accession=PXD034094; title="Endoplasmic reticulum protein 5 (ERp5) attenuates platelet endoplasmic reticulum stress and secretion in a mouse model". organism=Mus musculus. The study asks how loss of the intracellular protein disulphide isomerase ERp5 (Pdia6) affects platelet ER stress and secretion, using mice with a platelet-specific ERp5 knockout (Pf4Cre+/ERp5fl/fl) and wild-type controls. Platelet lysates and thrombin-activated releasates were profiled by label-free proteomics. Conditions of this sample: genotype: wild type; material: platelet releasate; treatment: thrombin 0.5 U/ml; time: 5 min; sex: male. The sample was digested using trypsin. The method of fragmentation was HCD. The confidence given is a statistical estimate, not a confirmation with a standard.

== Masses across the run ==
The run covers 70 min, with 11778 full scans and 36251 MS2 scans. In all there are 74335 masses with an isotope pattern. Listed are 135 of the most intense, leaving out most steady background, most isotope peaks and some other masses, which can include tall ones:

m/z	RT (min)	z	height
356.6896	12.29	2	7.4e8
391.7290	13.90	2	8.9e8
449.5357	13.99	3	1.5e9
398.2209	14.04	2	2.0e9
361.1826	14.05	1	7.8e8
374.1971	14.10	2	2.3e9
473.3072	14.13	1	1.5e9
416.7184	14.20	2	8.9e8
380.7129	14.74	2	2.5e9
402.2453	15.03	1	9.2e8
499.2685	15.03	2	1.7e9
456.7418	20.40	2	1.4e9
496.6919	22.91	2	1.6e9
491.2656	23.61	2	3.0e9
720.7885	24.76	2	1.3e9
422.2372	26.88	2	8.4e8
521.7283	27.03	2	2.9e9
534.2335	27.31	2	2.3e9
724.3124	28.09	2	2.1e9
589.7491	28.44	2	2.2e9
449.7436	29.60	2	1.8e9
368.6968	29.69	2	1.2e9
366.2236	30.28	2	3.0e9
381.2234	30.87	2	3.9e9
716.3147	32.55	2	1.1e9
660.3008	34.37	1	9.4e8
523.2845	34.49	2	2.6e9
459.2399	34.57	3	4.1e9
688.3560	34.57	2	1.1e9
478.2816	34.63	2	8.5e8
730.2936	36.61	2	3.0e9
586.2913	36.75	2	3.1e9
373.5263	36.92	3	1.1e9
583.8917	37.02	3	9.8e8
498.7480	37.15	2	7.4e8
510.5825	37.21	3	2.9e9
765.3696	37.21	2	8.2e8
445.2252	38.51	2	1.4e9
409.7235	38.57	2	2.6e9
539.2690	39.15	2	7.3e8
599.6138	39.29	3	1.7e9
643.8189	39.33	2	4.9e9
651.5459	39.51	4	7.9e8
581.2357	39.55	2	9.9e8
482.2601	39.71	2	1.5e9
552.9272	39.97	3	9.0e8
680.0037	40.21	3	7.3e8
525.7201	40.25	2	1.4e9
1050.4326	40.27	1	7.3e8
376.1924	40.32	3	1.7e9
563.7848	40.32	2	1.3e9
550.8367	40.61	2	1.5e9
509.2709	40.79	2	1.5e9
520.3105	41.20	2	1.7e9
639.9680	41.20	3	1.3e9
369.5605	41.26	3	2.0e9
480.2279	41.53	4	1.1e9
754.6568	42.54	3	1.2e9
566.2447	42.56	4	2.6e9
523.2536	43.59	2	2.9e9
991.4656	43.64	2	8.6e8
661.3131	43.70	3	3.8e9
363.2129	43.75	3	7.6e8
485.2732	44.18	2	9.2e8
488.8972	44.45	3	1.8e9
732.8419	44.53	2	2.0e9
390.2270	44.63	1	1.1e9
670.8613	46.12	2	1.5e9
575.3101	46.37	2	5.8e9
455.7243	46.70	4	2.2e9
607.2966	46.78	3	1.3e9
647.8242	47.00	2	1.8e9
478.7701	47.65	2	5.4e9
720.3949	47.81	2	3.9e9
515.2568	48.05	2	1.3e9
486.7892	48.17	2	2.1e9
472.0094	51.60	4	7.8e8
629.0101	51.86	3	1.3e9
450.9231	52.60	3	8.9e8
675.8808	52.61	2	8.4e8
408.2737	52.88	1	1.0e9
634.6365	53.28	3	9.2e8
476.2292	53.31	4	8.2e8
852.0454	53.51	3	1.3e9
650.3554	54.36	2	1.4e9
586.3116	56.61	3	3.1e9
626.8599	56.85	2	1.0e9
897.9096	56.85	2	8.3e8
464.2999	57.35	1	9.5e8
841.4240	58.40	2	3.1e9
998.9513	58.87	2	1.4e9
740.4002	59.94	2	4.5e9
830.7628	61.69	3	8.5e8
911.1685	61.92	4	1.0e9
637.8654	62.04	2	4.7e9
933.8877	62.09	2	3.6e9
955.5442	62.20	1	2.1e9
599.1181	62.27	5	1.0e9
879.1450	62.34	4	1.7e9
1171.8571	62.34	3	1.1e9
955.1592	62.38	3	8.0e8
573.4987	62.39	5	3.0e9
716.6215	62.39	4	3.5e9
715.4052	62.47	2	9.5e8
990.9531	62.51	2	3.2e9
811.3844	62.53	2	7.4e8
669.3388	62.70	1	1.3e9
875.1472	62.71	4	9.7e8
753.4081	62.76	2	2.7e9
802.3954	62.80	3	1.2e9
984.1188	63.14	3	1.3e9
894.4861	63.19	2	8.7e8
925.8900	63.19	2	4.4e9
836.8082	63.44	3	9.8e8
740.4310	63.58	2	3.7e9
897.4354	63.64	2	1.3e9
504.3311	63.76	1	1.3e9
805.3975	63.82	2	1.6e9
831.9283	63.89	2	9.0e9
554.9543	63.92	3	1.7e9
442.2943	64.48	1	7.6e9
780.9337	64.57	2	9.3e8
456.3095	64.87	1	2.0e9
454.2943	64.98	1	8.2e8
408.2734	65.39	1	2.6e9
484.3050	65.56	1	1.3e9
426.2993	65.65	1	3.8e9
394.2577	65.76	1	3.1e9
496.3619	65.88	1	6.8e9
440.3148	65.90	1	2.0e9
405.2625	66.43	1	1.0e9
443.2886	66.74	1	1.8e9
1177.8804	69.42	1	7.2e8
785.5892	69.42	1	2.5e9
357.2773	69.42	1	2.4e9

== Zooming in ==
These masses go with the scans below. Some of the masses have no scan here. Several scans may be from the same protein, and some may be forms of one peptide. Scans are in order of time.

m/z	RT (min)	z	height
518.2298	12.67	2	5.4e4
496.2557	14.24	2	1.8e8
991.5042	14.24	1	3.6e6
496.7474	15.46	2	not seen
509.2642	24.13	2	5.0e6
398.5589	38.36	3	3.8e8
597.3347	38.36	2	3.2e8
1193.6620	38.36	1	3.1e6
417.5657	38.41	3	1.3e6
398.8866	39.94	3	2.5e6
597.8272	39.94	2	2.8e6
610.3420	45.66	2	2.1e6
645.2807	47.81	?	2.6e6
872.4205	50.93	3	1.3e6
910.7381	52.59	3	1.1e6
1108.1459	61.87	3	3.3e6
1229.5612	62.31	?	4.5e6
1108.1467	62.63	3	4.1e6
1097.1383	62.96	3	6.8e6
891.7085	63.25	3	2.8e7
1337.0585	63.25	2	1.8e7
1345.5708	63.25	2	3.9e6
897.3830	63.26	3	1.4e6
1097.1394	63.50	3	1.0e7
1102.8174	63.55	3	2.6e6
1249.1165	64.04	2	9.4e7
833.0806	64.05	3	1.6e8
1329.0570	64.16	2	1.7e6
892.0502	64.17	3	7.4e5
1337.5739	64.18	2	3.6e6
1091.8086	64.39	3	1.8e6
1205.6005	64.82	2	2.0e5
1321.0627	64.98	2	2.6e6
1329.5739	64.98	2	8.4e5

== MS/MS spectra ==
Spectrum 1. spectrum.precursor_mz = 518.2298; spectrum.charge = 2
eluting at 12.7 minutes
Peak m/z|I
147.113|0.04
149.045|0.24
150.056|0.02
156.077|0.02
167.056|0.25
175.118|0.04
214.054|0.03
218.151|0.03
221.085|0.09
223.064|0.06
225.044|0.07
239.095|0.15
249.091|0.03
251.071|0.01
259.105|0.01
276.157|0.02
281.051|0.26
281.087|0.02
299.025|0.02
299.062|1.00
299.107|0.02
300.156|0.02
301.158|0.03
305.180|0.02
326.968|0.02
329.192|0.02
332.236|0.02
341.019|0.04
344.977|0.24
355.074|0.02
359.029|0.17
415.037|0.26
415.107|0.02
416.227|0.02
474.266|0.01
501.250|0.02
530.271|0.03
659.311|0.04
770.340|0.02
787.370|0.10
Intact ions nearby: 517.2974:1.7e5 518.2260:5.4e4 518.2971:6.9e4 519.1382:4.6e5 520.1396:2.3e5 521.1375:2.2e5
Top hit: TM[Oxidation]QENSGPR
Reliability: fairly confident, 90%
Lower-ranked matches: none
Source protein: Complement C1s-1 subcomponent (C1s1, Q8CG14) (or a close relative)
Peak annotations:
y1	175.118
b2	249.091
y3	329.192
y4	416.227
y5	530.271
y6	659.311
y7-NH3	770.340
y7	787.370

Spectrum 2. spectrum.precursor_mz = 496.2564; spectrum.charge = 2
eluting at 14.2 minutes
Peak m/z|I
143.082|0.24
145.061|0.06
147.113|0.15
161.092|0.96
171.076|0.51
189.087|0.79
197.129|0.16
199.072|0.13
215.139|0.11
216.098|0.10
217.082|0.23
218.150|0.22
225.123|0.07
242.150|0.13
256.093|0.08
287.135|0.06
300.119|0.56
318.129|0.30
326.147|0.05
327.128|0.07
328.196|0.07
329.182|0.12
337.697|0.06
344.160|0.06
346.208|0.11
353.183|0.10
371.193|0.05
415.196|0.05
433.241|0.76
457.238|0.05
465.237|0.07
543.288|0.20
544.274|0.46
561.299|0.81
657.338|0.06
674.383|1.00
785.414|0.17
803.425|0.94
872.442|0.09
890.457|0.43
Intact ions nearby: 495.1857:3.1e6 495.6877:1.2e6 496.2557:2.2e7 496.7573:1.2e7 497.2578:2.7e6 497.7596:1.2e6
Top hit: TSEIQSQAK
Reliability: confident, 99%
Lower-ranked matches: none
Source protein: Apolipoprotein A-II (Apoa2, P09813)
Peak annotations:
y1	147.113
a2	161.092
b2-H2O	171.076
b2	189.087
SE-H2O internal	199.072
QS internal	216.098
SE internal	217.082
y2	218.150
IQ internal	242.150
SQA internal	287.135
b3-H2O	300.119
b3	318.129
y3-H2O	328.196
y3-NH3	329.182
y6^2	337.697
y3	346.208
EIQ-H2O internal	353.183
EIQ internal	371.193
QSQA internal	415.196
y4	433.241
IQSQ internal	457.238
y5-H2O	543.288
y5-NH3	544.274
y5	561.299
y6	674.383
y7-H2O	785.414
y7	803.425
y8-H2O	872.442
y8	890.457

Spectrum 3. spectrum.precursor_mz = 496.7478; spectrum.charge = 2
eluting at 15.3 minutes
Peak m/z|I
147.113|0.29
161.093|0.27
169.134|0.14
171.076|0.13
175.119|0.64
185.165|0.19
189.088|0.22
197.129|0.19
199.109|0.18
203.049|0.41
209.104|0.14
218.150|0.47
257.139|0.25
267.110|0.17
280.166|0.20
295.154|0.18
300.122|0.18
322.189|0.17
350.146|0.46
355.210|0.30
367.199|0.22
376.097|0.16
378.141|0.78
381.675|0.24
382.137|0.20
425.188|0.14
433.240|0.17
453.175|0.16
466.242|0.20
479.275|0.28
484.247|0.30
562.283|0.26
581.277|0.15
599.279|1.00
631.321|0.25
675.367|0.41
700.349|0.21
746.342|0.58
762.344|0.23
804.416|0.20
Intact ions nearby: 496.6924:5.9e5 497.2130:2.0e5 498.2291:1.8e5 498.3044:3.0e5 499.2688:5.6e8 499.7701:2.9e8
Compared with scan 2, this peptide measures about 0.98 Da heavier. Shared peaks include scan 2's b2, y1, y2 and y4. Moved by the same mass: that scan's y5 to 562.283, y6 to 675.367, y7 to 804.416.
Top hit: TSEIQ[Deamidated]SQAK
Reliability: confident, 98%
Lower-ranked matches: none
Source protein: Apolipoprotein A-II (Apoa2, P09813)
Peak annotations:
y1	147.113
a2	161.093
b2-H2O	171.076
b2	189.088
y2	218.150
b3-H2O	300.122
y4	433.240
y5	562.283
y6	675.367
y7	804.416

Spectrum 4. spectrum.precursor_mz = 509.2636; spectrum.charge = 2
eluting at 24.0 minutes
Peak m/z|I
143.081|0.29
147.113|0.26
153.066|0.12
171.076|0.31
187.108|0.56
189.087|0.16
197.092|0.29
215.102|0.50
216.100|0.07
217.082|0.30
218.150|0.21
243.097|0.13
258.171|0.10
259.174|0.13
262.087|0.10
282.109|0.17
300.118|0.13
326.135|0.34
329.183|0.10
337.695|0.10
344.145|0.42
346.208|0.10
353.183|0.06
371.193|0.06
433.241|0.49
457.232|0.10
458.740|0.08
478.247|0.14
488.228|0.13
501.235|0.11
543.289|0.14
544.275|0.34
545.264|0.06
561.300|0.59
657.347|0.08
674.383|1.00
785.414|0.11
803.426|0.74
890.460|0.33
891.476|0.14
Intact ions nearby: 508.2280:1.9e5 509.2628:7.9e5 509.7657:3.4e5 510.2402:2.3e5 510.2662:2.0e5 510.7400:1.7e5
Relative to scan 2, this peptide measures about 26.01 Da heavier. Shared peaks include scan 2's y2, y3, y4, y5, y6, y6^2, y7 and y8. Moved by the same mass: that scan's b2 to 215.102, b3 to 344.145.
Top hit: [Delta:H(2)C(2)]-TSEIQSQAK
Reliability: fairly confident, 90%
Lower-ranked matches: none
Source protein: Apolipoprotein A-II (Apoa2, P09813)
Peak annotations:
y1	147.113
a2	187.108
SE-CO internal	189.087
b2-H2O	197.092
b2	215.102
QS internal	216.100
SE internal	217.082
y2	218.150
b3-H2O	326.135
y3-NH3	329.183
y6^2	337.695
b3	344.145
y3	346.208
EIQ-H2O internal	353.183
EIQ internal	371.193
y4	433.241
b4	457.232
y5-H2O	543.289
y5-NH3	544.275
y5	561.300
y6	674.383
y7-H2O	785.414
y7	803.426
y8	890.460

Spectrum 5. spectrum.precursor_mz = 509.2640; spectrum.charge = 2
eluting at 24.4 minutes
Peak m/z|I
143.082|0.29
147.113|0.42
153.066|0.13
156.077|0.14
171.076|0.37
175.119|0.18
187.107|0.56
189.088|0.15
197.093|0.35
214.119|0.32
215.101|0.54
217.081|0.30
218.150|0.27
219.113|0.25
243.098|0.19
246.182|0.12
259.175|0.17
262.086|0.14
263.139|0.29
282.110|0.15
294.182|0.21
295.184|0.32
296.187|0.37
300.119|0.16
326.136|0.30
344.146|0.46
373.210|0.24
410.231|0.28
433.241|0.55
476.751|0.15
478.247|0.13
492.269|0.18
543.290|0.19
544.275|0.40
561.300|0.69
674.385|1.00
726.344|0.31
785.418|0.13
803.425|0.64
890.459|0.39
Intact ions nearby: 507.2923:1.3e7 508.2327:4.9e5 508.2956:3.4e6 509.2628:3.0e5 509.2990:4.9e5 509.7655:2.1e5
The same precursor as scan 4 and at about the same time. Shared peaks include that scan's b3, y1, y2, y4, y5, y6, y7 and y8.
Top hit: [Delta:H(2)C(2)]-TSEIQSQAK
Reliability: fairly confident, 85%
Lower-ranked matches: none
Source protein: Apolipoprotein A-II (Apoa2, P09813)
Peak annotations:
y1	147.113
a2	187.107
SE-CO internal	189.088
b2-H2O	197.093
b2	215.101
SE internal	217.081
y2	218.150
b3-H2O	326.136
b3	344.146
y4	433.241
y5-H2O	543.290
y5-NH3	544.275
y5	561.300
y6	674.385
y7-H2O	785.418
y7	803.425
y8	890.459

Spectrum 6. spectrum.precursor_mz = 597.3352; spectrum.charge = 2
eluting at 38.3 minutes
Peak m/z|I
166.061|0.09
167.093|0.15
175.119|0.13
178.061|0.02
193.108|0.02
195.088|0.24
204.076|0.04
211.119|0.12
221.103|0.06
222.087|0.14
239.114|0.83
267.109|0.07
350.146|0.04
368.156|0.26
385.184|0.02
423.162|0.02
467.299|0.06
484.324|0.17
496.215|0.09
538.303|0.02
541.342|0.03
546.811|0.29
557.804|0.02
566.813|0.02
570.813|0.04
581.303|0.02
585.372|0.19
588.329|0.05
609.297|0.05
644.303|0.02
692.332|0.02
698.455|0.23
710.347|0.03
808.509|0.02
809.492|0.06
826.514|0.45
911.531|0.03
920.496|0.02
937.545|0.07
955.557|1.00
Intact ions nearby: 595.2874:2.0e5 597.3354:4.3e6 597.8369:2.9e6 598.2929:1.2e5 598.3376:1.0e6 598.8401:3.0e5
Top hit: THEQLTPLVR
Reliability: confident, 99%
Lower-ranked matches: none
Source protein: Apolipoprotein A-II (Apoa2, P09813)
Peak annotations:
y1	175.119
a2	211.119
b2-H2O	221.103
b2	239.114
HE internal	267.109
b3-H2O	350.146
b3	368.156
y4-NH3	467.299
y4	484.324
b4	496.215
y9-NH3^2	538.303
y9^2	546.811
a5	581.303
y5	585.372
parent-H2O^2	588.329
b5	609.297
b6-H2O	692.332
y6	698.455
b6	710.347
y7-H2O	808.509
y7-NH3	809.492
y7	826.514
y8-H2O	937.545
y8	955.557

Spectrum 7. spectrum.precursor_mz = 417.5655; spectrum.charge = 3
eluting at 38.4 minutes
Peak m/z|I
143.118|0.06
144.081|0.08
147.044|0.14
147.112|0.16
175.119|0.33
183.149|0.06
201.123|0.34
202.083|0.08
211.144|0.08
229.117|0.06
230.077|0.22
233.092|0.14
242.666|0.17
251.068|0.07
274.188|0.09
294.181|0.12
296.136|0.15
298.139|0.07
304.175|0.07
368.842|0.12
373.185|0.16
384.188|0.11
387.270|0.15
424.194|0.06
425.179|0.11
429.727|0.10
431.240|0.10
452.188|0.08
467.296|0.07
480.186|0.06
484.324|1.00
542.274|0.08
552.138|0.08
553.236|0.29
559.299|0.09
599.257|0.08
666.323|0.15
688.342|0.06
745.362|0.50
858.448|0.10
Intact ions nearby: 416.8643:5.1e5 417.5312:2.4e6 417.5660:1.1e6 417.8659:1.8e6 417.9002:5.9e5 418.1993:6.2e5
Against scan 6, this peptide measures about 57.02 Da heavier. Shared peaks include scan 6's y1 and y4. Shifted by that mass: scan 6's b2 to 296.136, b3 to 425.179, b4 to 553.236, b5 to 666.323.
Top hit: TH[Carbamidomethyl]EQLTPLVR
Reliability: tentative, 55%
Lower-ranked matches: [Carbamidomethyl]-THEQLTPLVR, doubtful, 15%
Source protein: Apolipoprotein A-II (Apoa2, P09813), if the peptide is right
Peak annotations for the leading candidate:
y1	175.119
PL-CO internal	183.149
PL internal	211.144
y4^2	242.666
y2	274.188
b2	296.136
b6^2	384.188
y3	387.270
b3	425.179
H[Carbamidomethyl]EQ internal	452.188
y4-NH3	467.296
y4	484.324
b4	553.236
b5	666.323

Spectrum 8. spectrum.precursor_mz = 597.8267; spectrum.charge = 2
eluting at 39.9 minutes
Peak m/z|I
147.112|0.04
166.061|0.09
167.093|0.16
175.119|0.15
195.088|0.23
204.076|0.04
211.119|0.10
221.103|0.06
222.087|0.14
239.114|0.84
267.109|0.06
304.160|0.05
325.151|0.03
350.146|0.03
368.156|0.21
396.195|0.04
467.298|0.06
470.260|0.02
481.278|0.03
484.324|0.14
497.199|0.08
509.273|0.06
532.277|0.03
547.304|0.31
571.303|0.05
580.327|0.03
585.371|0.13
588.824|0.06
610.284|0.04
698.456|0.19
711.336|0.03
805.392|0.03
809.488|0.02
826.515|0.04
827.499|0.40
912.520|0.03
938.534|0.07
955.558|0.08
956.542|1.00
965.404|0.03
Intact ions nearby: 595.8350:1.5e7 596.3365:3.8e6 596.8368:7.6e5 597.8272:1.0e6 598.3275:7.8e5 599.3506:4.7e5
Relative to scan 6, this peptide measures about 0.98 Da heavier. Shared peaks include that scan's b2, b3, y1, y4, y5 and y6. Shifted by that mass: that scan's b4 to 497.199, b5 to 610.284, b6 to 711.336, y7 to 827.499, y8 to 956.542.
Top hit: THEQ[Deamidated]LTPLVR
Reliability: confident, 99%
Lower-ranked matches: none
Source protein: Apolipoprotein A-II (Apoa2, P09813)
Peak annotations:
y1	175.119
a2	211.119
b2-H2O	221.103
b2	239.114
HE internal	267.109
b3-H2O	350.146
b3	368.156
y4-NH3	467.298
y8-NH3^2	470.260
y4	484.324
b4	497.199
y9^2	547.304
y5	585.371
parent-H2O^2	588.824
b5	610.284
y6	698.456
b6	711.336
y7-H2O	809.488
y7	827.499
y8-H2O	938.534
y8	956.542

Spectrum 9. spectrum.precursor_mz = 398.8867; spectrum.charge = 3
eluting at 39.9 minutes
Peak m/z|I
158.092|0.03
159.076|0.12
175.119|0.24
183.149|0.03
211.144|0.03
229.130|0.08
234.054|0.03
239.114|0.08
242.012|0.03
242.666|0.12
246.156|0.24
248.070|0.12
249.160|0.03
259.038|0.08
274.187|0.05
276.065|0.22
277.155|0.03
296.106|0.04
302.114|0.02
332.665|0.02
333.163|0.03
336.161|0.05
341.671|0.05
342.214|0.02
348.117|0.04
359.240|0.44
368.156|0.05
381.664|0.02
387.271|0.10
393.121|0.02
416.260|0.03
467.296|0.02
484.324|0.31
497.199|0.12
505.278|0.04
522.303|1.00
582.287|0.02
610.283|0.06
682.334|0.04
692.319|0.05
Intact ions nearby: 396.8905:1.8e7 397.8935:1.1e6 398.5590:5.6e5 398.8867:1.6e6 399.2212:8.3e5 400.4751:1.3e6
The same neutral mass as scan 8, in a different charge state and at about the same time. Recurring here: that scan's b2, b3, b4, b5, y1 and y4.
Top hit: THEQ[Deamidated]LTPLVR
Reliability: confident, 99%
Lower-ranked matches: none
Source protein: Apolipoprotein A-II (Apoa2, P09813)
Peak annotations:
y1-NH3	158.092
y1	175.119
b2	239.114
y4^2	242.666
y2	274.187
b3	368.156
y3	387.271
y4-NH3	467.296
y4	484.324
b4	497.199
a5	582.287
b5	610.283

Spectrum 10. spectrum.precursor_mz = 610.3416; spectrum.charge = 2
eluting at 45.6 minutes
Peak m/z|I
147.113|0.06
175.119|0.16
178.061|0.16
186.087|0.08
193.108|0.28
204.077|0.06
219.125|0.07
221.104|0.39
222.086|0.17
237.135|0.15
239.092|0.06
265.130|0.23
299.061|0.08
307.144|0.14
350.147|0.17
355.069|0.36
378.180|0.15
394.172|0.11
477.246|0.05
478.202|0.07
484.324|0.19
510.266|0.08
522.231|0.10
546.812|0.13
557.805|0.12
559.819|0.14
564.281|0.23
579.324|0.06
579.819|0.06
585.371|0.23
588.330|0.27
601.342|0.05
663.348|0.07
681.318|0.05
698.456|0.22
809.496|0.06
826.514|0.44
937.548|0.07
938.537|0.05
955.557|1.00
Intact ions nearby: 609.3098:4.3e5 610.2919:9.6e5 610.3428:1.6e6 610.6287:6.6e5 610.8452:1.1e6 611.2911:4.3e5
Relative to scan 6, the neutral mass is about 26.01 Da heavier. Shared peaks include that scan's y1, y4, y5, y6, y7, y8 and y9^2. Shifted by that mass: scan 6's b2 to 265.130, b3 to 394.172, b4 to 522.231.
Top hit: [Delta:H(2)C(2)]-THEQLTPLVR
Reliability: leaning, 80%
Lower-ranked matches: none
Source protein: Apolipoprotein A-II (Apoa2, P09813), if the peptide is right
Peak annotations:
y1	175.119
a2	237.135
b2	265.130
b3	394.172
y4	484.324
b4	522.231
y9^2	546.812
y5	585.371
parent-H2O^2	601.342
y6	698.456
y7	826.514
y8-H2O	937.548
y8-NH3	938.537
y8	955.557

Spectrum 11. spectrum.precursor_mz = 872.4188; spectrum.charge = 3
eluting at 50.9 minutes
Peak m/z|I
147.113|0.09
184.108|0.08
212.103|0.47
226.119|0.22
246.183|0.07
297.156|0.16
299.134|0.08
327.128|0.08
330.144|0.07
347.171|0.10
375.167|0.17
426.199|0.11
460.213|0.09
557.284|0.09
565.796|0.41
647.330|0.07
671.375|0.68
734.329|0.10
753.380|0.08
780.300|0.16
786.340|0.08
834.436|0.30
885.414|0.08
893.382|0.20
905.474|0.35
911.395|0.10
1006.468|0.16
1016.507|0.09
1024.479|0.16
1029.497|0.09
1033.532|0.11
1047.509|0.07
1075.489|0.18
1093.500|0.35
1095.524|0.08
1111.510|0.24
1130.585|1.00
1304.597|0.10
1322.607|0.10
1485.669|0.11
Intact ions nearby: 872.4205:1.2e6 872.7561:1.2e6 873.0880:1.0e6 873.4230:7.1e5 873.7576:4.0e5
Top hit: EPTM[Oxidation]HGEILSPNYPQAYPNDVVK
Reliability: fairly confident, 85%
Lower-ranked matches: EPTMH[Oxidation]GEILSPNYPQAYPNDVVK, doubtful, 5%; EP[Oxidation]TMHGEILSPNYPQAYPNDVVK, doubtful, 5%
Source protein: Complement C1s-1 subcomponent (C1s1, Q8CG14) (or a close relative)
Peak annotations for the leading candidate:
y1	147.113
PN-CO internal	184.108
PN internal	212.103
PQ internal	226.119
y2	246.183
PQA internal	297.156
SPN internal	299.134
PND internal	327.128
PNY internal	375.167
PNDV internal	426.199
y10^2	565.796
y11^2	647.330
y6	671.375
b13-H2O^2	734.329
b7-H2O	780.300
y7	834.436
b8-H2O	893.382
y8	905.474
b8	911.395
b9-H2O	1006.468
y9-NH3	1016.507
b9	1024.479
y9	1033.532
b10-CH4SO	1047.509
b10-H2O	1093.500
b10	1111.510
y10	1130.585
b12-H2O	1304.597
b12	1322.607
b13	1485.669

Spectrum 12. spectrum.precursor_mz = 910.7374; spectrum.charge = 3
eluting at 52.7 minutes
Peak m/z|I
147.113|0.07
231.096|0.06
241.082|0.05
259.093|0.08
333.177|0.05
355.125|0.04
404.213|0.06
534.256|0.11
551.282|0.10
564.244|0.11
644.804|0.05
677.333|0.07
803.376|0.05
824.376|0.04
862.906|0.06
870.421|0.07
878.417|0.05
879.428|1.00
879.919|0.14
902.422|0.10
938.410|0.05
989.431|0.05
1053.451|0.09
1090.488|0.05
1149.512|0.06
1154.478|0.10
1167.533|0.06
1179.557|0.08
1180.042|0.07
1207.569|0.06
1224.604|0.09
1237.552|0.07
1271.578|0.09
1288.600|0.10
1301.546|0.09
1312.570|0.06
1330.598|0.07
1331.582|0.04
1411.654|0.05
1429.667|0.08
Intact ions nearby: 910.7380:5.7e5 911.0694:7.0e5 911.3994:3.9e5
Top hit: EENPTVRPEDYVFTDNM[Oxidation]IC[Carbamidomethyl]AGEK
Reliability: confident, 99%
Lower-ranked matches: none
Source protein: Complement C1s-1 subcomponent (C1s1, Q8CG14)
Peak annotations:
y1	147.113
a2	231.096
b2-H2O	241.082
b2	259.093
y3	333.177
b3-H2O	355.125
y4	404.213
y5	564.244
y6	677.333
y7	824.376
y8	938.410
y9	1053.451
y10-CH4SO	1090.488
b10-H2O	1149.512
y10	1154.478
b10	1167.533
y20^2	1179.557
y11-CH4SO	1237.552
y11	1301.546
b11-H2O	1312.570
b11	1330.598
b12-H2O	1411.654
b12	1429.667

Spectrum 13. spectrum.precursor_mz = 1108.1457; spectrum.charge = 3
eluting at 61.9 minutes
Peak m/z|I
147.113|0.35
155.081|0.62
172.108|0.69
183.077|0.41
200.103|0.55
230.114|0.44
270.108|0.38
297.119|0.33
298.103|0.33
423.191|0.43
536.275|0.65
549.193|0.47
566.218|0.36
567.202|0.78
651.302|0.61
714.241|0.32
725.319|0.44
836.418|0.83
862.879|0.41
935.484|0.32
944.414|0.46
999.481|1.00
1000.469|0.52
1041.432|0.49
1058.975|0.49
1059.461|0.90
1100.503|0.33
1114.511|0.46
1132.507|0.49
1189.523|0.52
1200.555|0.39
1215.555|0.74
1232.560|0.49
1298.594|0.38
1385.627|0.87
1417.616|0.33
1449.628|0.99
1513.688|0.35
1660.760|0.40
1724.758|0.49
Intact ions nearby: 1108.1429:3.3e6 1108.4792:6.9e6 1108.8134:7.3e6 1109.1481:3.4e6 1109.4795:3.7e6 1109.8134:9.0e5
Top hit: QADGPDM[Oxidation]QSLFTQYFQSMTDYGKDLM[Dioxidation]EK
Reliability: doubtful, 20%
Lower-ranked matches: QADGPDM[Oxidation]QSLFTQYFQSM[Dioxidation]TDYGKDLMEK, doubtful, 15%
Source protein: Apolipoprotein A-II (Apoa2, P09813), if the peptide is right
Peak annotations for the leading candidate:
y1	147.113
GP internal	155.081
a2	172.108
b2-NH3	183.077
b2	200.103
TQ internal	230.114
DGP internal	270.108
b3-H2O	297.119
b3-NH3	298.103
b6-H2O	566.218
b6-NH3	567.202
b7-NH3	714.241
y12^2	725.319
y14^2	862.879
y15^2	944.414
b10-H2O	1041.432
y17^2	1058.975
b10	1059.461
y18^2	1132.507
y20^2	1232.560
b13-H2O	1417.616
y12	1449.628
y14	1724.758

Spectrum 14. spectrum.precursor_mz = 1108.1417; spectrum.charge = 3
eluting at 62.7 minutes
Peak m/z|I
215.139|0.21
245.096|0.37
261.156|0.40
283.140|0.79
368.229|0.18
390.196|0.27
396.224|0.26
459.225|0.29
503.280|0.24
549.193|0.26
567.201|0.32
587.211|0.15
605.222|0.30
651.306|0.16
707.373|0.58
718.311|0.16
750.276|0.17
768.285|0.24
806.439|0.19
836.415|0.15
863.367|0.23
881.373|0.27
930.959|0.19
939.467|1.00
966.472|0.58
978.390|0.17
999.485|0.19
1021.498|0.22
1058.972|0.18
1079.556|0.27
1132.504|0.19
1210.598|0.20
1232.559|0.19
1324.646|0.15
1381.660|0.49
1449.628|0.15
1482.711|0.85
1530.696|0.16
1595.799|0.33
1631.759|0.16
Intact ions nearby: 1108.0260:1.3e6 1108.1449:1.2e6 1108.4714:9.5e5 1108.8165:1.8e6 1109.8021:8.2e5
Top hit: QADGPDM[Oxidation]QSLFTQYFQSMTDYGKDLM[Dioxidation]EK
Reliability: doubtful, 20%
Lower-ranked matches: QADGPDM[Oxidation]QSLFTQYFQSM[Dioxidation]TDYGKDLMEK, doubtful, 10%; QADGPDMQSLFTQYFQSM[Dioxidation]TDYGKDLM[Oxidation]EK, doubtful, 5%
Source protein: Apolipoprotein A-II (Apoa2, P09813), if the peptide is right
Peak annotations for the leading candidate:
b6-NH3	567.201
y17^2	1058.972
y18^2	1132.504
y20^2	1232.559
y12	1449.628

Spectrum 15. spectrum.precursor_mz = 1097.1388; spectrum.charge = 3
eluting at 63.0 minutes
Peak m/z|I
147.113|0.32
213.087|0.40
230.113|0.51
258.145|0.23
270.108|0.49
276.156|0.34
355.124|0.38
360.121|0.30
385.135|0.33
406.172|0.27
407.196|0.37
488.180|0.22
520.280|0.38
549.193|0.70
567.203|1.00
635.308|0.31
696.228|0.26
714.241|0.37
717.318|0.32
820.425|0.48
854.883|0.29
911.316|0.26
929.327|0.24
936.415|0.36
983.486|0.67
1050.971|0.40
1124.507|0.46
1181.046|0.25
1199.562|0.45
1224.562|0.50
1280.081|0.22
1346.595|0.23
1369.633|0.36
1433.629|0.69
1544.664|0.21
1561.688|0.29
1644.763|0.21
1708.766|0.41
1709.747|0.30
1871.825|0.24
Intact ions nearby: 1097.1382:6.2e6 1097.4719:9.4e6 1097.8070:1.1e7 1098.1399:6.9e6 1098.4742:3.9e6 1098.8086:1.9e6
Top hit: [Gln->pyro-Glu]-QADGPDM[Oxidation]QSLFTQYFQSM[Oxidation]TDYGKDLMEK
Reliability: confident, 99%
Lower-ranked matches: none
Source protein: Apolipoprotein A-II (Apoa2, P09813)
Peak annotations:
y1	147.113
PD internal	213.087
TQ internal	230.113
y2-H2O	258.145
a3	270.108
y2	276.156
b4	355.124
PDM[Oxidation] internal	360.121
DGPD internal	385.135
y3	407.196
PDM[Oxidation]Q internal	488.180
y4	520.280
b6-H2O	549.193
b6	567.203
y5	635.308
b7-H2O	696.228
b7	714.241
y12^2	717.318
y7	820.425
y14^2	854.883
b9-H2O	911.316
b9	929.327
y15^2	936.415
y8	983.486
y17^2	1050.971
y18^2	1124.507
y19^2	1181.046
y10	1199.562
y20^2	1224.562
y21-NH3^2	1280.081
y11	1346.595
y12-CH4SO	1369.633
y12	1433.629
y13-NH3	1544.664
y13	1561.688
y14-CH4SO	1644.763
y14	1708.766
y15	1871.825

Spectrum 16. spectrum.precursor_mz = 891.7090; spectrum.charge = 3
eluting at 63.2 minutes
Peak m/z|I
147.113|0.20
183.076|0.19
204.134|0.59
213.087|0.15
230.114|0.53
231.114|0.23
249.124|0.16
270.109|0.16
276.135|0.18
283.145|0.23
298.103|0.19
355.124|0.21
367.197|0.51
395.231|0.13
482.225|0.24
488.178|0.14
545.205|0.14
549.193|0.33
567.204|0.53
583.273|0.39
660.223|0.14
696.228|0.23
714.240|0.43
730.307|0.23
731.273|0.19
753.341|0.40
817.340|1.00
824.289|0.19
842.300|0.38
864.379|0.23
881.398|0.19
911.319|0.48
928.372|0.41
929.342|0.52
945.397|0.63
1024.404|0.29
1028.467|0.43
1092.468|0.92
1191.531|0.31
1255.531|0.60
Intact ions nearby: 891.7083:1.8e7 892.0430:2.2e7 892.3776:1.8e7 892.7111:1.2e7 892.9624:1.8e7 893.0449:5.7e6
Relative to scan 15, the neutral mass is about 616.29 Da lighter. Recurring here: that scan's b4, b6, b7 and y1. Moved by the same mass: scan 15's y7 to 204.134 (y2 here), y8 to 367.197 (y3 here), y10 to 583.273 (y5 here), y11 to 730.307 (y6 here), y12 to 817.340 (y7 here).
Top hit: [Gln->pyro-Glu]-QADGPDM[Oxidation]QSLFTQYFQSM[Oxidation]TDYGK
Reliability: confident, 99%
Lower-ranked matches: none
Source protein: Apolipoprotein A-II (Apoa2, P09813)
Peak annotations:
y1	147.113
b2	183.076
y2	204.134
PD internal	213.087
TQ internal	230.114
FT-H2O internal	231.114
FT internal	249.124
a3	270.109
FQ internal	276.135
b3	298.103
b4	355.124
y3	367.197
y4	482.225
PDM[Oxidation]Q internal	488.178
b6-H2O	549.193
b6	567.204
y5	583.273
b7-H2O	696.228
b7	714.240
y6	730.307
y7-CH4SO	753.341
y7	817.340
b8-H2O	824.289
b8	842.300
y14-NH3^2	864.379
y8-CH4SO	881.398
b9-H2O	911.319
y8-NH3	928.372
y8	945.397
b10-H2O	1024.404
y9-CH4SO	1028.467
y9	1092.468
y10-CH4SO	1191.531
y10	1255.531

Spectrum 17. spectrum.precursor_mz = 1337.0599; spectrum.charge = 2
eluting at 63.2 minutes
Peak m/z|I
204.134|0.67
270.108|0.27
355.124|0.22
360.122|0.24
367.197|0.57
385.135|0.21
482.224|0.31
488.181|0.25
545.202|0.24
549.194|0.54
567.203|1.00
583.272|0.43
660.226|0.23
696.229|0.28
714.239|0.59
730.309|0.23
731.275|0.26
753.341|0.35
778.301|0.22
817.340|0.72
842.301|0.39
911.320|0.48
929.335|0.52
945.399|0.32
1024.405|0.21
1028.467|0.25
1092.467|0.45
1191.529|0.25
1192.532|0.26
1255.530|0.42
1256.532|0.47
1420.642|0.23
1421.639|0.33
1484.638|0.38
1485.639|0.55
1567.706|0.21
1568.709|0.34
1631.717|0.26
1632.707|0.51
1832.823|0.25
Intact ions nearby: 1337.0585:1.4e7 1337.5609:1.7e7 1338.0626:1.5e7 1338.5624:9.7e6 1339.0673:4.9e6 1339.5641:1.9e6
Same neutral mass as scan 16, at another charge and at about the same time. Shared peaks include scan 16's y3, y4, y5, y6, y7, y8, y9 and y10.
Top hit: [Gln->pyro-Glu]-QADGPDM[Oxidation]QSLFTQYFQSM[Oxidation]TDYGK
Reliability: confident, 99%
Lower-ranked matches: none
Source protein: Apolipoprotein A-II (Apoa2, P09813)
Peak annotations:
y2	204.134
a3	270.108
b4	355.124
PDM[Oxidation] internal	360.122
y3	367.197
DGPD internal	385.135
y4	482.224
PDM[Oxidation]Q internal	488.181
b6-H2O	549.194
b6	567.203
y5	583.272
b7-H2O	696.229
b7	714.239
y6	730.309
y7-CH4SO	753.341
b8-CH4SO	778.301
y7	817.340
b8	842.301
b9-H2O	911.320
b9	929.335
y8	945.399
b10-H2O	1024.405
y9-CH4SO	1028.467
y9	1092.467
y10-CH4SO	1191.529
y10-CH4SO M+1	1192.532
y10	1255.530
y10 M+1	1256.532
y12-CH4SO	1420.642
y12-CH4SO M+1	1421.639
y12	1484.638
y12 M+1	1485.639
y13-CH4SO	1567.706
y13-CH4SO M+1	1568.709
y13	1631.717
y13 M+1	1632.707

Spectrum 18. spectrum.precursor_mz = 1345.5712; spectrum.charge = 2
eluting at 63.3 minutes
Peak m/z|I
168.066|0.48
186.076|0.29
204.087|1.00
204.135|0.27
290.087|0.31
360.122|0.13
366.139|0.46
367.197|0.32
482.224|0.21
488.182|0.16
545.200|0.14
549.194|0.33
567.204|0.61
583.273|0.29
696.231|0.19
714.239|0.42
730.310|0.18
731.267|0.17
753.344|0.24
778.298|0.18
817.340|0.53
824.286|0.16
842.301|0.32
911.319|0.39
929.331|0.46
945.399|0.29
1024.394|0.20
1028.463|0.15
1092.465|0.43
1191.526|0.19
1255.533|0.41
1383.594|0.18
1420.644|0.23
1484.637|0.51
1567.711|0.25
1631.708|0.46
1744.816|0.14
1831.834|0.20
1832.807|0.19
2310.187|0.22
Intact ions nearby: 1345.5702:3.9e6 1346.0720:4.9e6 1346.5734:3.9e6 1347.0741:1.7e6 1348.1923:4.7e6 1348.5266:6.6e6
Relative to scan 17, this peptide measures about 17.02 Da heavier. Recurring here: that scan's y5, y6, y7, y8, y9, y10, y12 and y13. Shifted by that mass: that scan's b7 to 731.267.
Top hit: QADGPDM[Oxidation]QSLFTQYFQSM[Oxidation]TDYGK
Reliability: confident, 99%
Lower-ranked matches: none
Source protein: Apolipoprotein A-II (Apoa2, P09813)
Peak annotations:
y2	204.135
PDM[Oxidation] internal	360.122
y3	367.197
y4	482.224
PDM[Oxidation]Q internal	488.182
b6-NH3	567.204
y5	583.273
b7-NH3	714.239
y6	730.310
b7	731.267
y7-CH4SO	753.344
y7	817.340
b8-NH3	842.301
b9-NH3	929.331
y8	945.399
y9-CH4SO	1028.463
y9	1092.465
y10-CH4SO	1191.526
y10	1255.533
y11	1383.594
y12-CH4SO	1420.644
y12	1484.637
y13-CH4SO	1567.711
y13	1631.708
y15	1831.834

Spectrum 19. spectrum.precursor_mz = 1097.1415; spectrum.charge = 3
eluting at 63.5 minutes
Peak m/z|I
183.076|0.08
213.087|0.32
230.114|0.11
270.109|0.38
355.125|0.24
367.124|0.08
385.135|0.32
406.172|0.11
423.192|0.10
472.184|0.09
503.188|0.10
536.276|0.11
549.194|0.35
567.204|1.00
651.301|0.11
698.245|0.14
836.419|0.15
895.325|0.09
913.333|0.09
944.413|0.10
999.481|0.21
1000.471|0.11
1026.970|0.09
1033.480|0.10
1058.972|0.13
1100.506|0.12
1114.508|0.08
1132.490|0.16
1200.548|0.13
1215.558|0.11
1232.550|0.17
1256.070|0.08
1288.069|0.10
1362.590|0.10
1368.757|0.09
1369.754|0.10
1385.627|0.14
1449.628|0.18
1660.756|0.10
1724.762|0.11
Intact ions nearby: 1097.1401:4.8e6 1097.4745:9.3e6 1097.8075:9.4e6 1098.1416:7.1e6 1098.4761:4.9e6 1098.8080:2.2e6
Against scan 16, the neutral mass is about 616.30 Da heavier. Recurring here: that scan's b2, b4 and b6.
Top hit: [Gln->pyro-Glu]-QADGPDMQSLFTQYFQSM[Oxidation]TDYGKDLM[Oxidation]EK
Reliability: confident, 99%
Lower-ranked matches: none
Source protein: Apolipoprotein A-II (Apoa2, P09813)
Peak annotations:
b2	183.076
PD internal	213.087
TQ internal	230.114
a3	270.109
b4	355.125
DGPD internal	385.135
y3	423.192
PDMQ internal	472.184
y4	536.276
b6-H2O	549.194
b6	567.204
y5	651.301
b7	698.245
y7	836.419
b9-H2O	895.325
b9	913.333
y15^2	944.413
y8	999.481
y17-CH4SO^2	1026.970
y17^2	1058.972
y18-CH4SO^2	1100.506
y9	1114.508
y18^2	1132.490
y10	1215.558
y20^2	1232.550
y21-NH3^2	1288.069
y11	1362.590
y12-CH4SO	1385.627
y12	1449.628
y14-CH4SO	1660.756
y14	1724.762

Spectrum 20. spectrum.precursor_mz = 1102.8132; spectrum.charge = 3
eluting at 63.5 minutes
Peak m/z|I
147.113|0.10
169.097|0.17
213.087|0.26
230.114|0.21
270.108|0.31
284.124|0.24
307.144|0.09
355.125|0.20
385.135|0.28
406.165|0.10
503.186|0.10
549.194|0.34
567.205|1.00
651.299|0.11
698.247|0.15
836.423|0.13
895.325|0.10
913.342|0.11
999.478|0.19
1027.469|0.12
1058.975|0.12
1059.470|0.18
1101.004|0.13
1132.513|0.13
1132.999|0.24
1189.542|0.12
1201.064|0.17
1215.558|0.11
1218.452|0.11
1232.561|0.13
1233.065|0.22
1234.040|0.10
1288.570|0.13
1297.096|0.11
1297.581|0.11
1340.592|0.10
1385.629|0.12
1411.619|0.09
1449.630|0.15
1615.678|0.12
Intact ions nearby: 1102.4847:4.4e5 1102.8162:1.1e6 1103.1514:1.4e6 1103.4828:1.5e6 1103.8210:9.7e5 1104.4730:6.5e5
Compared with scan 19, the neutral mass is about 17.02 Da heavier. Shared peaks include scan 19's y5, y7, y8, y10, y12, y17^2, y18^2 and y20^2.
Top hit: QADGPDMQSLFTQYFQSM[Oxidation]TDYGKDLM[Oxidation]EK
Reliability: fairly confident, 90%
Lower-ranked matches: none
Source protein: Apolipoprotein A-II (Apoa2, P09813)
Peak annotations:
y1	147.113
DGP internal	270.108
b4-NH3	355.125
DGPD internal	385.135
y3-NH3	406.165
b6-NH3	567.205
y5	651.299
b7-NH3	698.247
y7	836.423
b9-NH3	913.342
y8	999.478
y17^2	1058.975
y17^2 M+1	1059.470
y18^2	1132.513
y10	1215.558
y20^2	1232.561
y20^2 M+1	1233.065
y12-CH4SO	1385.629
y12	1449.630

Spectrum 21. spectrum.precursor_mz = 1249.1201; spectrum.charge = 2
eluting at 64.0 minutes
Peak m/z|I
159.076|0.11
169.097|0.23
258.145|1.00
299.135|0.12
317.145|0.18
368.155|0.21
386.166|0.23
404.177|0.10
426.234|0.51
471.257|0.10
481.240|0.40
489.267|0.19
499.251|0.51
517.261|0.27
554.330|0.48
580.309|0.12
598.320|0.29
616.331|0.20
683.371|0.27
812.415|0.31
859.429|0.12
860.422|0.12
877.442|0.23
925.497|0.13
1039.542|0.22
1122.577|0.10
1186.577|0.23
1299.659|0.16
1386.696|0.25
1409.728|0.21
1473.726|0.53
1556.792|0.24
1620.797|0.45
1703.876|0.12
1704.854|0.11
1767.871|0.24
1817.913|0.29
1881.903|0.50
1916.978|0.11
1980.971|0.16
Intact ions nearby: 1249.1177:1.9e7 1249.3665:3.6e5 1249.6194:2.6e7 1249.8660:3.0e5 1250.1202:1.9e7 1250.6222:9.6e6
Top hit: SAGTSLVNFFSSLM[Oxidation]NLEEKPAPAA
Reliability: confident, 99%
Lower-ranked matches: none
Source protein: Apolipoprotein A-II (Apoa2, P09813)
Peak annotations:
b2	159.076
PA internal	169.097
y3	258.145
b4-H2O	299.135
b4	317.145
b5-H2O	386.166
b5	404.177
y5	426.234
a6	489.267
b6-H2O	499.251
b6	517.261
y6	554.330
b7-H2O	598.320
b7	616.331
y7	683.371
y8	812.415
b9-H2O	859.429
b9-NH3	860.422
b9	877.442
y9	925.497
y10	1039.542
y11-CH4SO	1122.577
y11	1186.577
y12	1299.659
y13	1386.696
y14-CH4SO	1409.728
y14	1473.726
y15-CH4SO	1556.792
y15	1620.797
y16	1767.871
y17-CH4SO	1817.913
y17	1881.903
y18-CH4SO	1916.978
y18	1980.971

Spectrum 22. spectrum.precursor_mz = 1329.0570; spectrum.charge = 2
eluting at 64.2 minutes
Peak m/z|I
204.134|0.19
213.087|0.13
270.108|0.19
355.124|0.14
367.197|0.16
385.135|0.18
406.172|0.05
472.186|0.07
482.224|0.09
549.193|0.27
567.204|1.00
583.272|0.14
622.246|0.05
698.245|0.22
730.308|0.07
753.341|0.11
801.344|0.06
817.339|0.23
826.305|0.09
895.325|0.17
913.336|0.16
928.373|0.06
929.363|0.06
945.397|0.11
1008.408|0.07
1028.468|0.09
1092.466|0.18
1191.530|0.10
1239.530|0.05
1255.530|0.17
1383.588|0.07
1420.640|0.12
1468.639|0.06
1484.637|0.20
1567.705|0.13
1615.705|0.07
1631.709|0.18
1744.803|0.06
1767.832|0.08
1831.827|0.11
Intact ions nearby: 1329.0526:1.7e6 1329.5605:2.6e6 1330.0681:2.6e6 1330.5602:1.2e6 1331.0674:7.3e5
Against scan 16, this peptide measures about 16.01 Da lighter. The peaks in common include scan 16's y3, y4, y5, y6, y7, y8, y9 and y10. Moved by the same mass: that scan's b7 to 698.245, b8 to 826.305.
Top hit: [Gln->pyro-Glu]-QADGPDMQSLFTQYFQSM[Oxidation]TDYGK
Reliability: confident, 99%
Lower-ranked matches: none
Source protein: Apolipoprotein A-II (Apoa2, P09813)
Peak annotations:
y2	204.134
PD internal	213.087
a3	270.108
b4	355.124
y3	367.197
DGPD internal	385.135
PDMQ internal	472.186
y4	482.224
b6-H2O	549.193
b6	567.204
y5	583.272
b7	698.245
y6	730.308
y7-CH4SO	753.341
y7	817.339
b8	826.305
b9-H2O	895.325
b9	913.336
y8-NH3	928.373
y8	945.397
b10-H2O	1008.408
y9-CH4SO	1028.468
y9	1092.466
y10-CH4SO	1191.530
y10	1255.530
y11	1383.588
y12-CH4SO	1420.640
y12	1484.637
y13-CH4SO	1567.705
y13	1631.709
y14	1744.803
y15-CH4SO	1767.832
y15	1831.827

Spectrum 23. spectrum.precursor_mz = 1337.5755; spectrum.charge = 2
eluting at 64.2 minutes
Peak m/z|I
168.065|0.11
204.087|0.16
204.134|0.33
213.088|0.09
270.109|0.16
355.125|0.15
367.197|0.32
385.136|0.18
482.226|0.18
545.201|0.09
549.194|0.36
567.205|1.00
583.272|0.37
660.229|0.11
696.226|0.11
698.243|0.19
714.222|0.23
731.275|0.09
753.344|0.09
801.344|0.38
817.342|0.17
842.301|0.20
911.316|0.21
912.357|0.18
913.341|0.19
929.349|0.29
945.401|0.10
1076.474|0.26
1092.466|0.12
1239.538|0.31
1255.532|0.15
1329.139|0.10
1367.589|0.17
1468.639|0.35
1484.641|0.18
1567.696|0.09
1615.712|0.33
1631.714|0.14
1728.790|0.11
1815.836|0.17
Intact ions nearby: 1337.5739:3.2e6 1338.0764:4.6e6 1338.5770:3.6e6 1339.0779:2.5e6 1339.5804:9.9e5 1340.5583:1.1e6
Against scan 18, the neutral mass is about 15.99 Da lighter. The peaks in common include that scan's b7, y2, y3, y4 and y5. Shifted by that mass: scan 18's y7 to 801.344, y9 to 1076.474, y10 to 1239.538, y11 to 1367.589, y12 to 1468.639.
Top hit: QADGPDM[Oxidation]QSLFTQYFQSMTDYGK
Reliability: confident, 98%
Lower-ranked matches: none
Source protein: Apolipoprotein A-II (Apoa2, P09813)
Peak annotations:
y2	204.134
PD internal	213.088
DGP internal	270.109
b4-NH3	355.125
y3	367.197
DGPD internal	385.136
y4	482.226
b6-NH3	567.205
y5	583.272
b7	731.275
y7	801.344
b8-NH3	842.301
y9	1076.474
y10	1239.538
y11	1367.589
y12	1468.639
y13	1615.712
y14	1728.790
y15	1815.836

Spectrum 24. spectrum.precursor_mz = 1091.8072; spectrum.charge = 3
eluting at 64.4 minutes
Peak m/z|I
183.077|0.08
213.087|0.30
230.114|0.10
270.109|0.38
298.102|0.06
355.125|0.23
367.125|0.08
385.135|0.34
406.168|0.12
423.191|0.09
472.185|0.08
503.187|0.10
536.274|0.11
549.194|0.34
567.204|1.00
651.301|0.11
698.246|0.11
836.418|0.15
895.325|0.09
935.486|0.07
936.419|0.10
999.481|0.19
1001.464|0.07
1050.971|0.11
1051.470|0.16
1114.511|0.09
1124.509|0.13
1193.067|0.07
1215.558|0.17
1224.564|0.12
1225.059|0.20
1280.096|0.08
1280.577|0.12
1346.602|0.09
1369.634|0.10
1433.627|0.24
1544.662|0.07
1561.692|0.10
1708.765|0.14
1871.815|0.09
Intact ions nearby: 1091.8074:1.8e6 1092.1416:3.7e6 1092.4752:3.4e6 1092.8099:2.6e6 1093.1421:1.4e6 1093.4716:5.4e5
Compared with scan 15, the neutral mass is about 15.99 Da lighter. The peaks in common include scan 15's y12, y13, y14, y15, y15^2, y17^2, y18^2 and y20^2. Shifted by that mass: scan 15's b7 to 698.246.
Top hit: [Gln->pyro-Glu]-QADGPDMQSLFTQYFQSMTDYGKDLM[Oxidation]EK
Reliability: confident, 99%
Lower-ranked matches: none
Source protein: Apolipoprotein A-II (Apoa2, P09813)
Peak annotations:
b2	183.077
PD internal	213.087
TQ internal	230.114
a3	270.109
b3	298.102
b4	355.125
DGPD internal	385.135
y3-NH3	406.168
y3	423.191
PDMQ internal	472.185
y4	536.274
b6-H2O	549.194
b6	567.204
y5	651.301
b7	698.246
y7	836.418
b9-H2O	895.325
y8-CH4SO	935.486
y15^2	936.419
y8	999.481
y17^2	1050.971
y17^2 M+1	1051.470
y9	1114.511
y18^2	1124.509
y10	1215.558
y20^2	1224.564
y20^2 M+1	1225.059
y11	1346.602
y12-CH4SO	1369.634
y12	1433.627
y13-NH3	1544.662
y13	1561.692
y14	1708.765
y15	1871.815

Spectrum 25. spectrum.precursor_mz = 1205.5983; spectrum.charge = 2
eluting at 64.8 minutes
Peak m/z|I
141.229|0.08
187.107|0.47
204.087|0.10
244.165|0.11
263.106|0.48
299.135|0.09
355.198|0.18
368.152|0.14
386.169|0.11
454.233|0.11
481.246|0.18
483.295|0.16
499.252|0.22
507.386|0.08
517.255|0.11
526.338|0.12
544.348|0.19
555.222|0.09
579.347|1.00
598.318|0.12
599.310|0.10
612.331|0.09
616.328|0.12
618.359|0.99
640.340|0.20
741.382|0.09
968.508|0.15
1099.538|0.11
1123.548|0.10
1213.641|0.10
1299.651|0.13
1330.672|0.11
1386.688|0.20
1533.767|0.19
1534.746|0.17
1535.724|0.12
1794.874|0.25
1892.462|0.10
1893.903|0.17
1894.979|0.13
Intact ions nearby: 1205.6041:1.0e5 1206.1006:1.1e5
Compared with scan 21, this peptide measures about 87.04 Da lighter. Shared peaks include scan 21's b6 and b7. Moved by the same mass: that scan's y11 to 1099.538 (y10 here), y13 to 1299.651 (y12 here), y14 to 1386.688 (y13 here), y15 to 1533.767 (y14 here), y17 to 1794.874 (y16 here).
Top hit: SAGTSLVNFFSSLMNLEEKPAPA
Reliability: confident, 99%
Lower-ranked matches: none
Source protein: Apolipoprotein A-II (Apoa2, P09813)
Peak annotations:
y2	187.107
b4-H2O	299.135
y4	355.198
b5-H2O	386.169
y5	483.295
b6-H2O	499.252
b6	517.255
b7-H2O	598.318
y6	612.331
b7	616.328
y7	741.382
y9	968.508
y10	1099.538
y12	1299.651
y13	1386.688
y14	1533.767
y16	1794.874

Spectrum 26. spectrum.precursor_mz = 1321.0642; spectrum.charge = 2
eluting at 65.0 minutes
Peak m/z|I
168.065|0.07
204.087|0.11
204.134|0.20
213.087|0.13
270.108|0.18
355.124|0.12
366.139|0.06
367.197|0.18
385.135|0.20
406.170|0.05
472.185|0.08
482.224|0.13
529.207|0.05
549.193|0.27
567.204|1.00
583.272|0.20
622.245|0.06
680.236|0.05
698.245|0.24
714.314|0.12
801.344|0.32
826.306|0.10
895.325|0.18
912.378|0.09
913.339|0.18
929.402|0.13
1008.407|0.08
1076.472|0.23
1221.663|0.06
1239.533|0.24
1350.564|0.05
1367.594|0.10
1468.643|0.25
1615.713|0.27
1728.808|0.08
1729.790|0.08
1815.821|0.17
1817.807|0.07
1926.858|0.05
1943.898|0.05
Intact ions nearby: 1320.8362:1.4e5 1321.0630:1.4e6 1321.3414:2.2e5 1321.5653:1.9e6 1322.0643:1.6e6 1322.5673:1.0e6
Compared with scan 22, the neutral mass is about 15.99 Da lighter. Recurring here: scan 22's b6, b7, b8, b9, y2, y3, y4 and y5. Moved by the same mass: scan 22's y6 to 714.314, y7 to 801.344, y8 to 929.402, y9 to 1076.472, y10 to 1239.533.
Top hit: [Gln->pyro-Glu]-QADGPDMQSLFTQYFQSMTDYGK
Reliability: confident, 99%
Lower-ranked matches: none
Source protein: Apolipoprotein A-II (Apoa2, P09813)
Peak annotations:
y2	204.134
PD internal	213.087
a3	270.108
b4	355.124
y3	367.197
DGPD internal	385.135
PDMQ internal	472.185
y4	482.224
b6-H2O	549.193
b6	567.204
y5	583.272
b7-H2O	680.236
b7	698.245
y6	714.314
y7	801.344
b8	826.306
b9-H2O	895.325
y8-NH3	912.378
b9	913.339
y8	929.402
b10-H2O	1008.407
y9	1076.472
y10	1239.533
y11-NH3	1350.564
y11	1367.594
y12	1468.643
y13	1615.713
y14	1728.808
y15	1815.821
y16-NH3	1926.858
y16	1943.898

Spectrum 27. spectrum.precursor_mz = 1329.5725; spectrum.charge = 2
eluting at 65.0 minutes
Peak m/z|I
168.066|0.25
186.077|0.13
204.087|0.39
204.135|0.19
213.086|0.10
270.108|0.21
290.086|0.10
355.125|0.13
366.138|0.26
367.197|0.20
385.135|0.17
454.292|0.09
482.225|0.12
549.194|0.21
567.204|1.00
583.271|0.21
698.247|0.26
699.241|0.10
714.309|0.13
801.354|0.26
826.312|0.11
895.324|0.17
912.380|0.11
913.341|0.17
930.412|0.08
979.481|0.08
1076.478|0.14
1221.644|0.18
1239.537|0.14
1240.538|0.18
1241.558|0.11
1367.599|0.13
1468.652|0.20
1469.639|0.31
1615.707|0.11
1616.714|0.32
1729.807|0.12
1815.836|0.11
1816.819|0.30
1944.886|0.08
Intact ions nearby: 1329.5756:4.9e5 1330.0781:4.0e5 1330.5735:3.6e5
Against scan 23, this peptide measures about 16.01 Da lighter. Shared peaks include scan 23's y5, y7, y9, y10, y11, y12, y13 and y15.
Top hit: QADGPDMQSLFTQYFQSMTDYGK
Reliability: confident, 99%
Lower-ranked matches: none
Source protein: Apolipoprotein A-II (Apoa2, P09813)
Peak annotations:
y2	204.135
PD internal	213.086
DGP internal	270.108
b4-NH3	355.125
y3	367.197
DGPD internal	385.135
y4	482.225
b6-NH3	567.204
y5	583.271
b7-NH3	698.247
y6	714.309
y7	801.354
b8-NH3	826.312
y8-NH3	912.380
b9-NH3	913.341
y9	1076.478
y10	1239.537
y10 M+1	1240.538
y11	1367.599
y12	1468.652
y13	1615.707
y15	1815.836

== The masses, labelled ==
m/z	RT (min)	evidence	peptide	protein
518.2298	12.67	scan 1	TM[Oxidation]QENSGPR	C1s1 (or a close relative)
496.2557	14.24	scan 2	TSEIQSQAK	Apoa2
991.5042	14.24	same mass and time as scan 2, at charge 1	TSEIQSQAK	Apoa2
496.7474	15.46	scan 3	TSEIQ[Deamidated]SQAK	Apoa2
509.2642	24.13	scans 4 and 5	[Delta:H(2)C(2)]-TSEIQSQAK	Apoa2
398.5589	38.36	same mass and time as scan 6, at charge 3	THEQLTPLVR	Apoa2
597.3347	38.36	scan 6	THEQLTPLVR	Apoa2
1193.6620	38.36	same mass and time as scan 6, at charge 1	THEQLTPLVR	Apoa2
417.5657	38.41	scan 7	TH[Carbamidomethyl]EQLTPLVR (uncertain)	Apoa2, if the peptide is right
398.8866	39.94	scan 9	THEQ[Deamidated]LTPLVR	Apoa2
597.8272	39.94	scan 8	THEQ[Deamidated]LTPLVR	Apoa2
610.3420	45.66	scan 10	[Delta:H(2)C(2)]-THEQLTPLVR (uncertain)	Apoa2, if the peptide is right
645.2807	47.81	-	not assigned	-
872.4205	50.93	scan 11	EPTM[Oxidation]HGEILSPNYPQAYPNDVVK (site uncertain)	C1s1 (or a close relative)
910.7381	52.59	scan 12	EENPTVRPEDYVFTDNM[Oxidation]IC[Carbamidomethyl]AGEK	C1s1
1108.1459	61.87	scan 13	QADGPDM[Oxidation]QSLFTQYFQSMTDYGKDLM[Dioxidation]EK (only a guess)	Apoa2, if the peptide is right
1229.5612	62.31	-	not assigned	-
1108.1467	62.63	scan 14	QADGPDM[Oxidation]QSLFTQYFQSMTDYGKDLM[Dioxidation]EK (only a guess)	Apoa2, if the peptide is right
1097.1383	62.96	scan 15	[Gln->pyro-Glu]-QADGPDM[Oxidation]QSLFTQYFQSM[Oxidation]TDYGKDLMEK	Apoa2
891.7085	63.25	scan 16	[Gln->pyro-Glu]-QADGPDM[Oxidation]QSLFTQYFQSM[Oxidation]TDYGK	Apoa2
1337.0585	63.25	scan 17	[Gln->pyro-Glu]-QADGPDM[Oxidation]QSLFTQYFQSM[Oxidation]TDYGK	Apoa2
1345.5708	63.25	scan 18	QADGPDM[Oxidation]QSLFTQYFQSM[Oxidation]TDYGK	Apoa2
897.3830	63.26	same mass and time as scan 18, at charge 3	QADGPDM[Oxidation]QSLFTQYFQSM[Oxidation]TDYGK	Apoa2
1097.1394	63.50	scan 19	[Gln->pyro-Glu]-QADGPDMQSLFTQYFQSM[Oxidation]TDYGKDLM[Oxidation]EK	Apoa2
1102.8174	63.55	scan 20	QADGPDMQSLFTQYFQSM[Oxidation]TDYGKDLM[Oxidation]EK	Apoa2
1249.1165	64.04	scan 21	SAGTSLVNFFSSLM[Oxidation]NLEEKPAPAA	Apoa2
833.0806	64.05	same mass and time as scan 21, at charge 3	SAGTSLVNFFSSLM[Oxidation]NLEEKPAPAA	Apoa2
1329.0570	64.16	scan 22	[Gln->pyro-Glu]-QADGPDMQSLFTQYFQSM[Oxidation]TDYGK	Apoa2
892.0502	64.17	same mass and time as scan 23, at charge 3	QADGPDM[Oxidation]QSLFTQYFQSMTDYGK	Apoa2
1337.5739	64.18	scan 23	QADGPDM[Oxidation]QSLFTQYFQSMTDYGK	Apoa2
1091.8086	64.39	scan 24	[Gln->pyro-Glu]-QADGPDMQSLFTQYFQSMTDYGKDLM[Oxidation]EK	Apoa2
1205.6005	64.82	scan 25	SAGTSLVNFFSSLMNLEEKPAPA	Apoa2
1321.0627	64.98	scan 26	[Gln->pyro-Glu]-QADGPDMQSLFTQYFQSMTDYGK	Apoa2
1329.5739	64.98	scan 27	QADGPDMQSLFTQYFQSMTDYGK	Apoa2

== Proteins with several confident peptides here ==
- Scans 1, 11 and 12: 3 peptides of Complement C1s-1 subcomponent (C1s1, Q8CG14). These scans cover residues 16-38, 600-622 and 678-686 of its 688 residues. 2 of the peptides could also come from a close relative.
- Scans 2, 3, 4, 5, 6, 8, 9, 15, 16, 17, 18, 19, 20, 21, 22, 23, 24, 25, 26 and 27: 6 peptides of Apolipoprotein A-II (Apoa2, P09813). These scans cover residues 24-51, 54-62 and 68-101 of its 102 residues. Scans 7, 10, 13 and 14 may belong here too.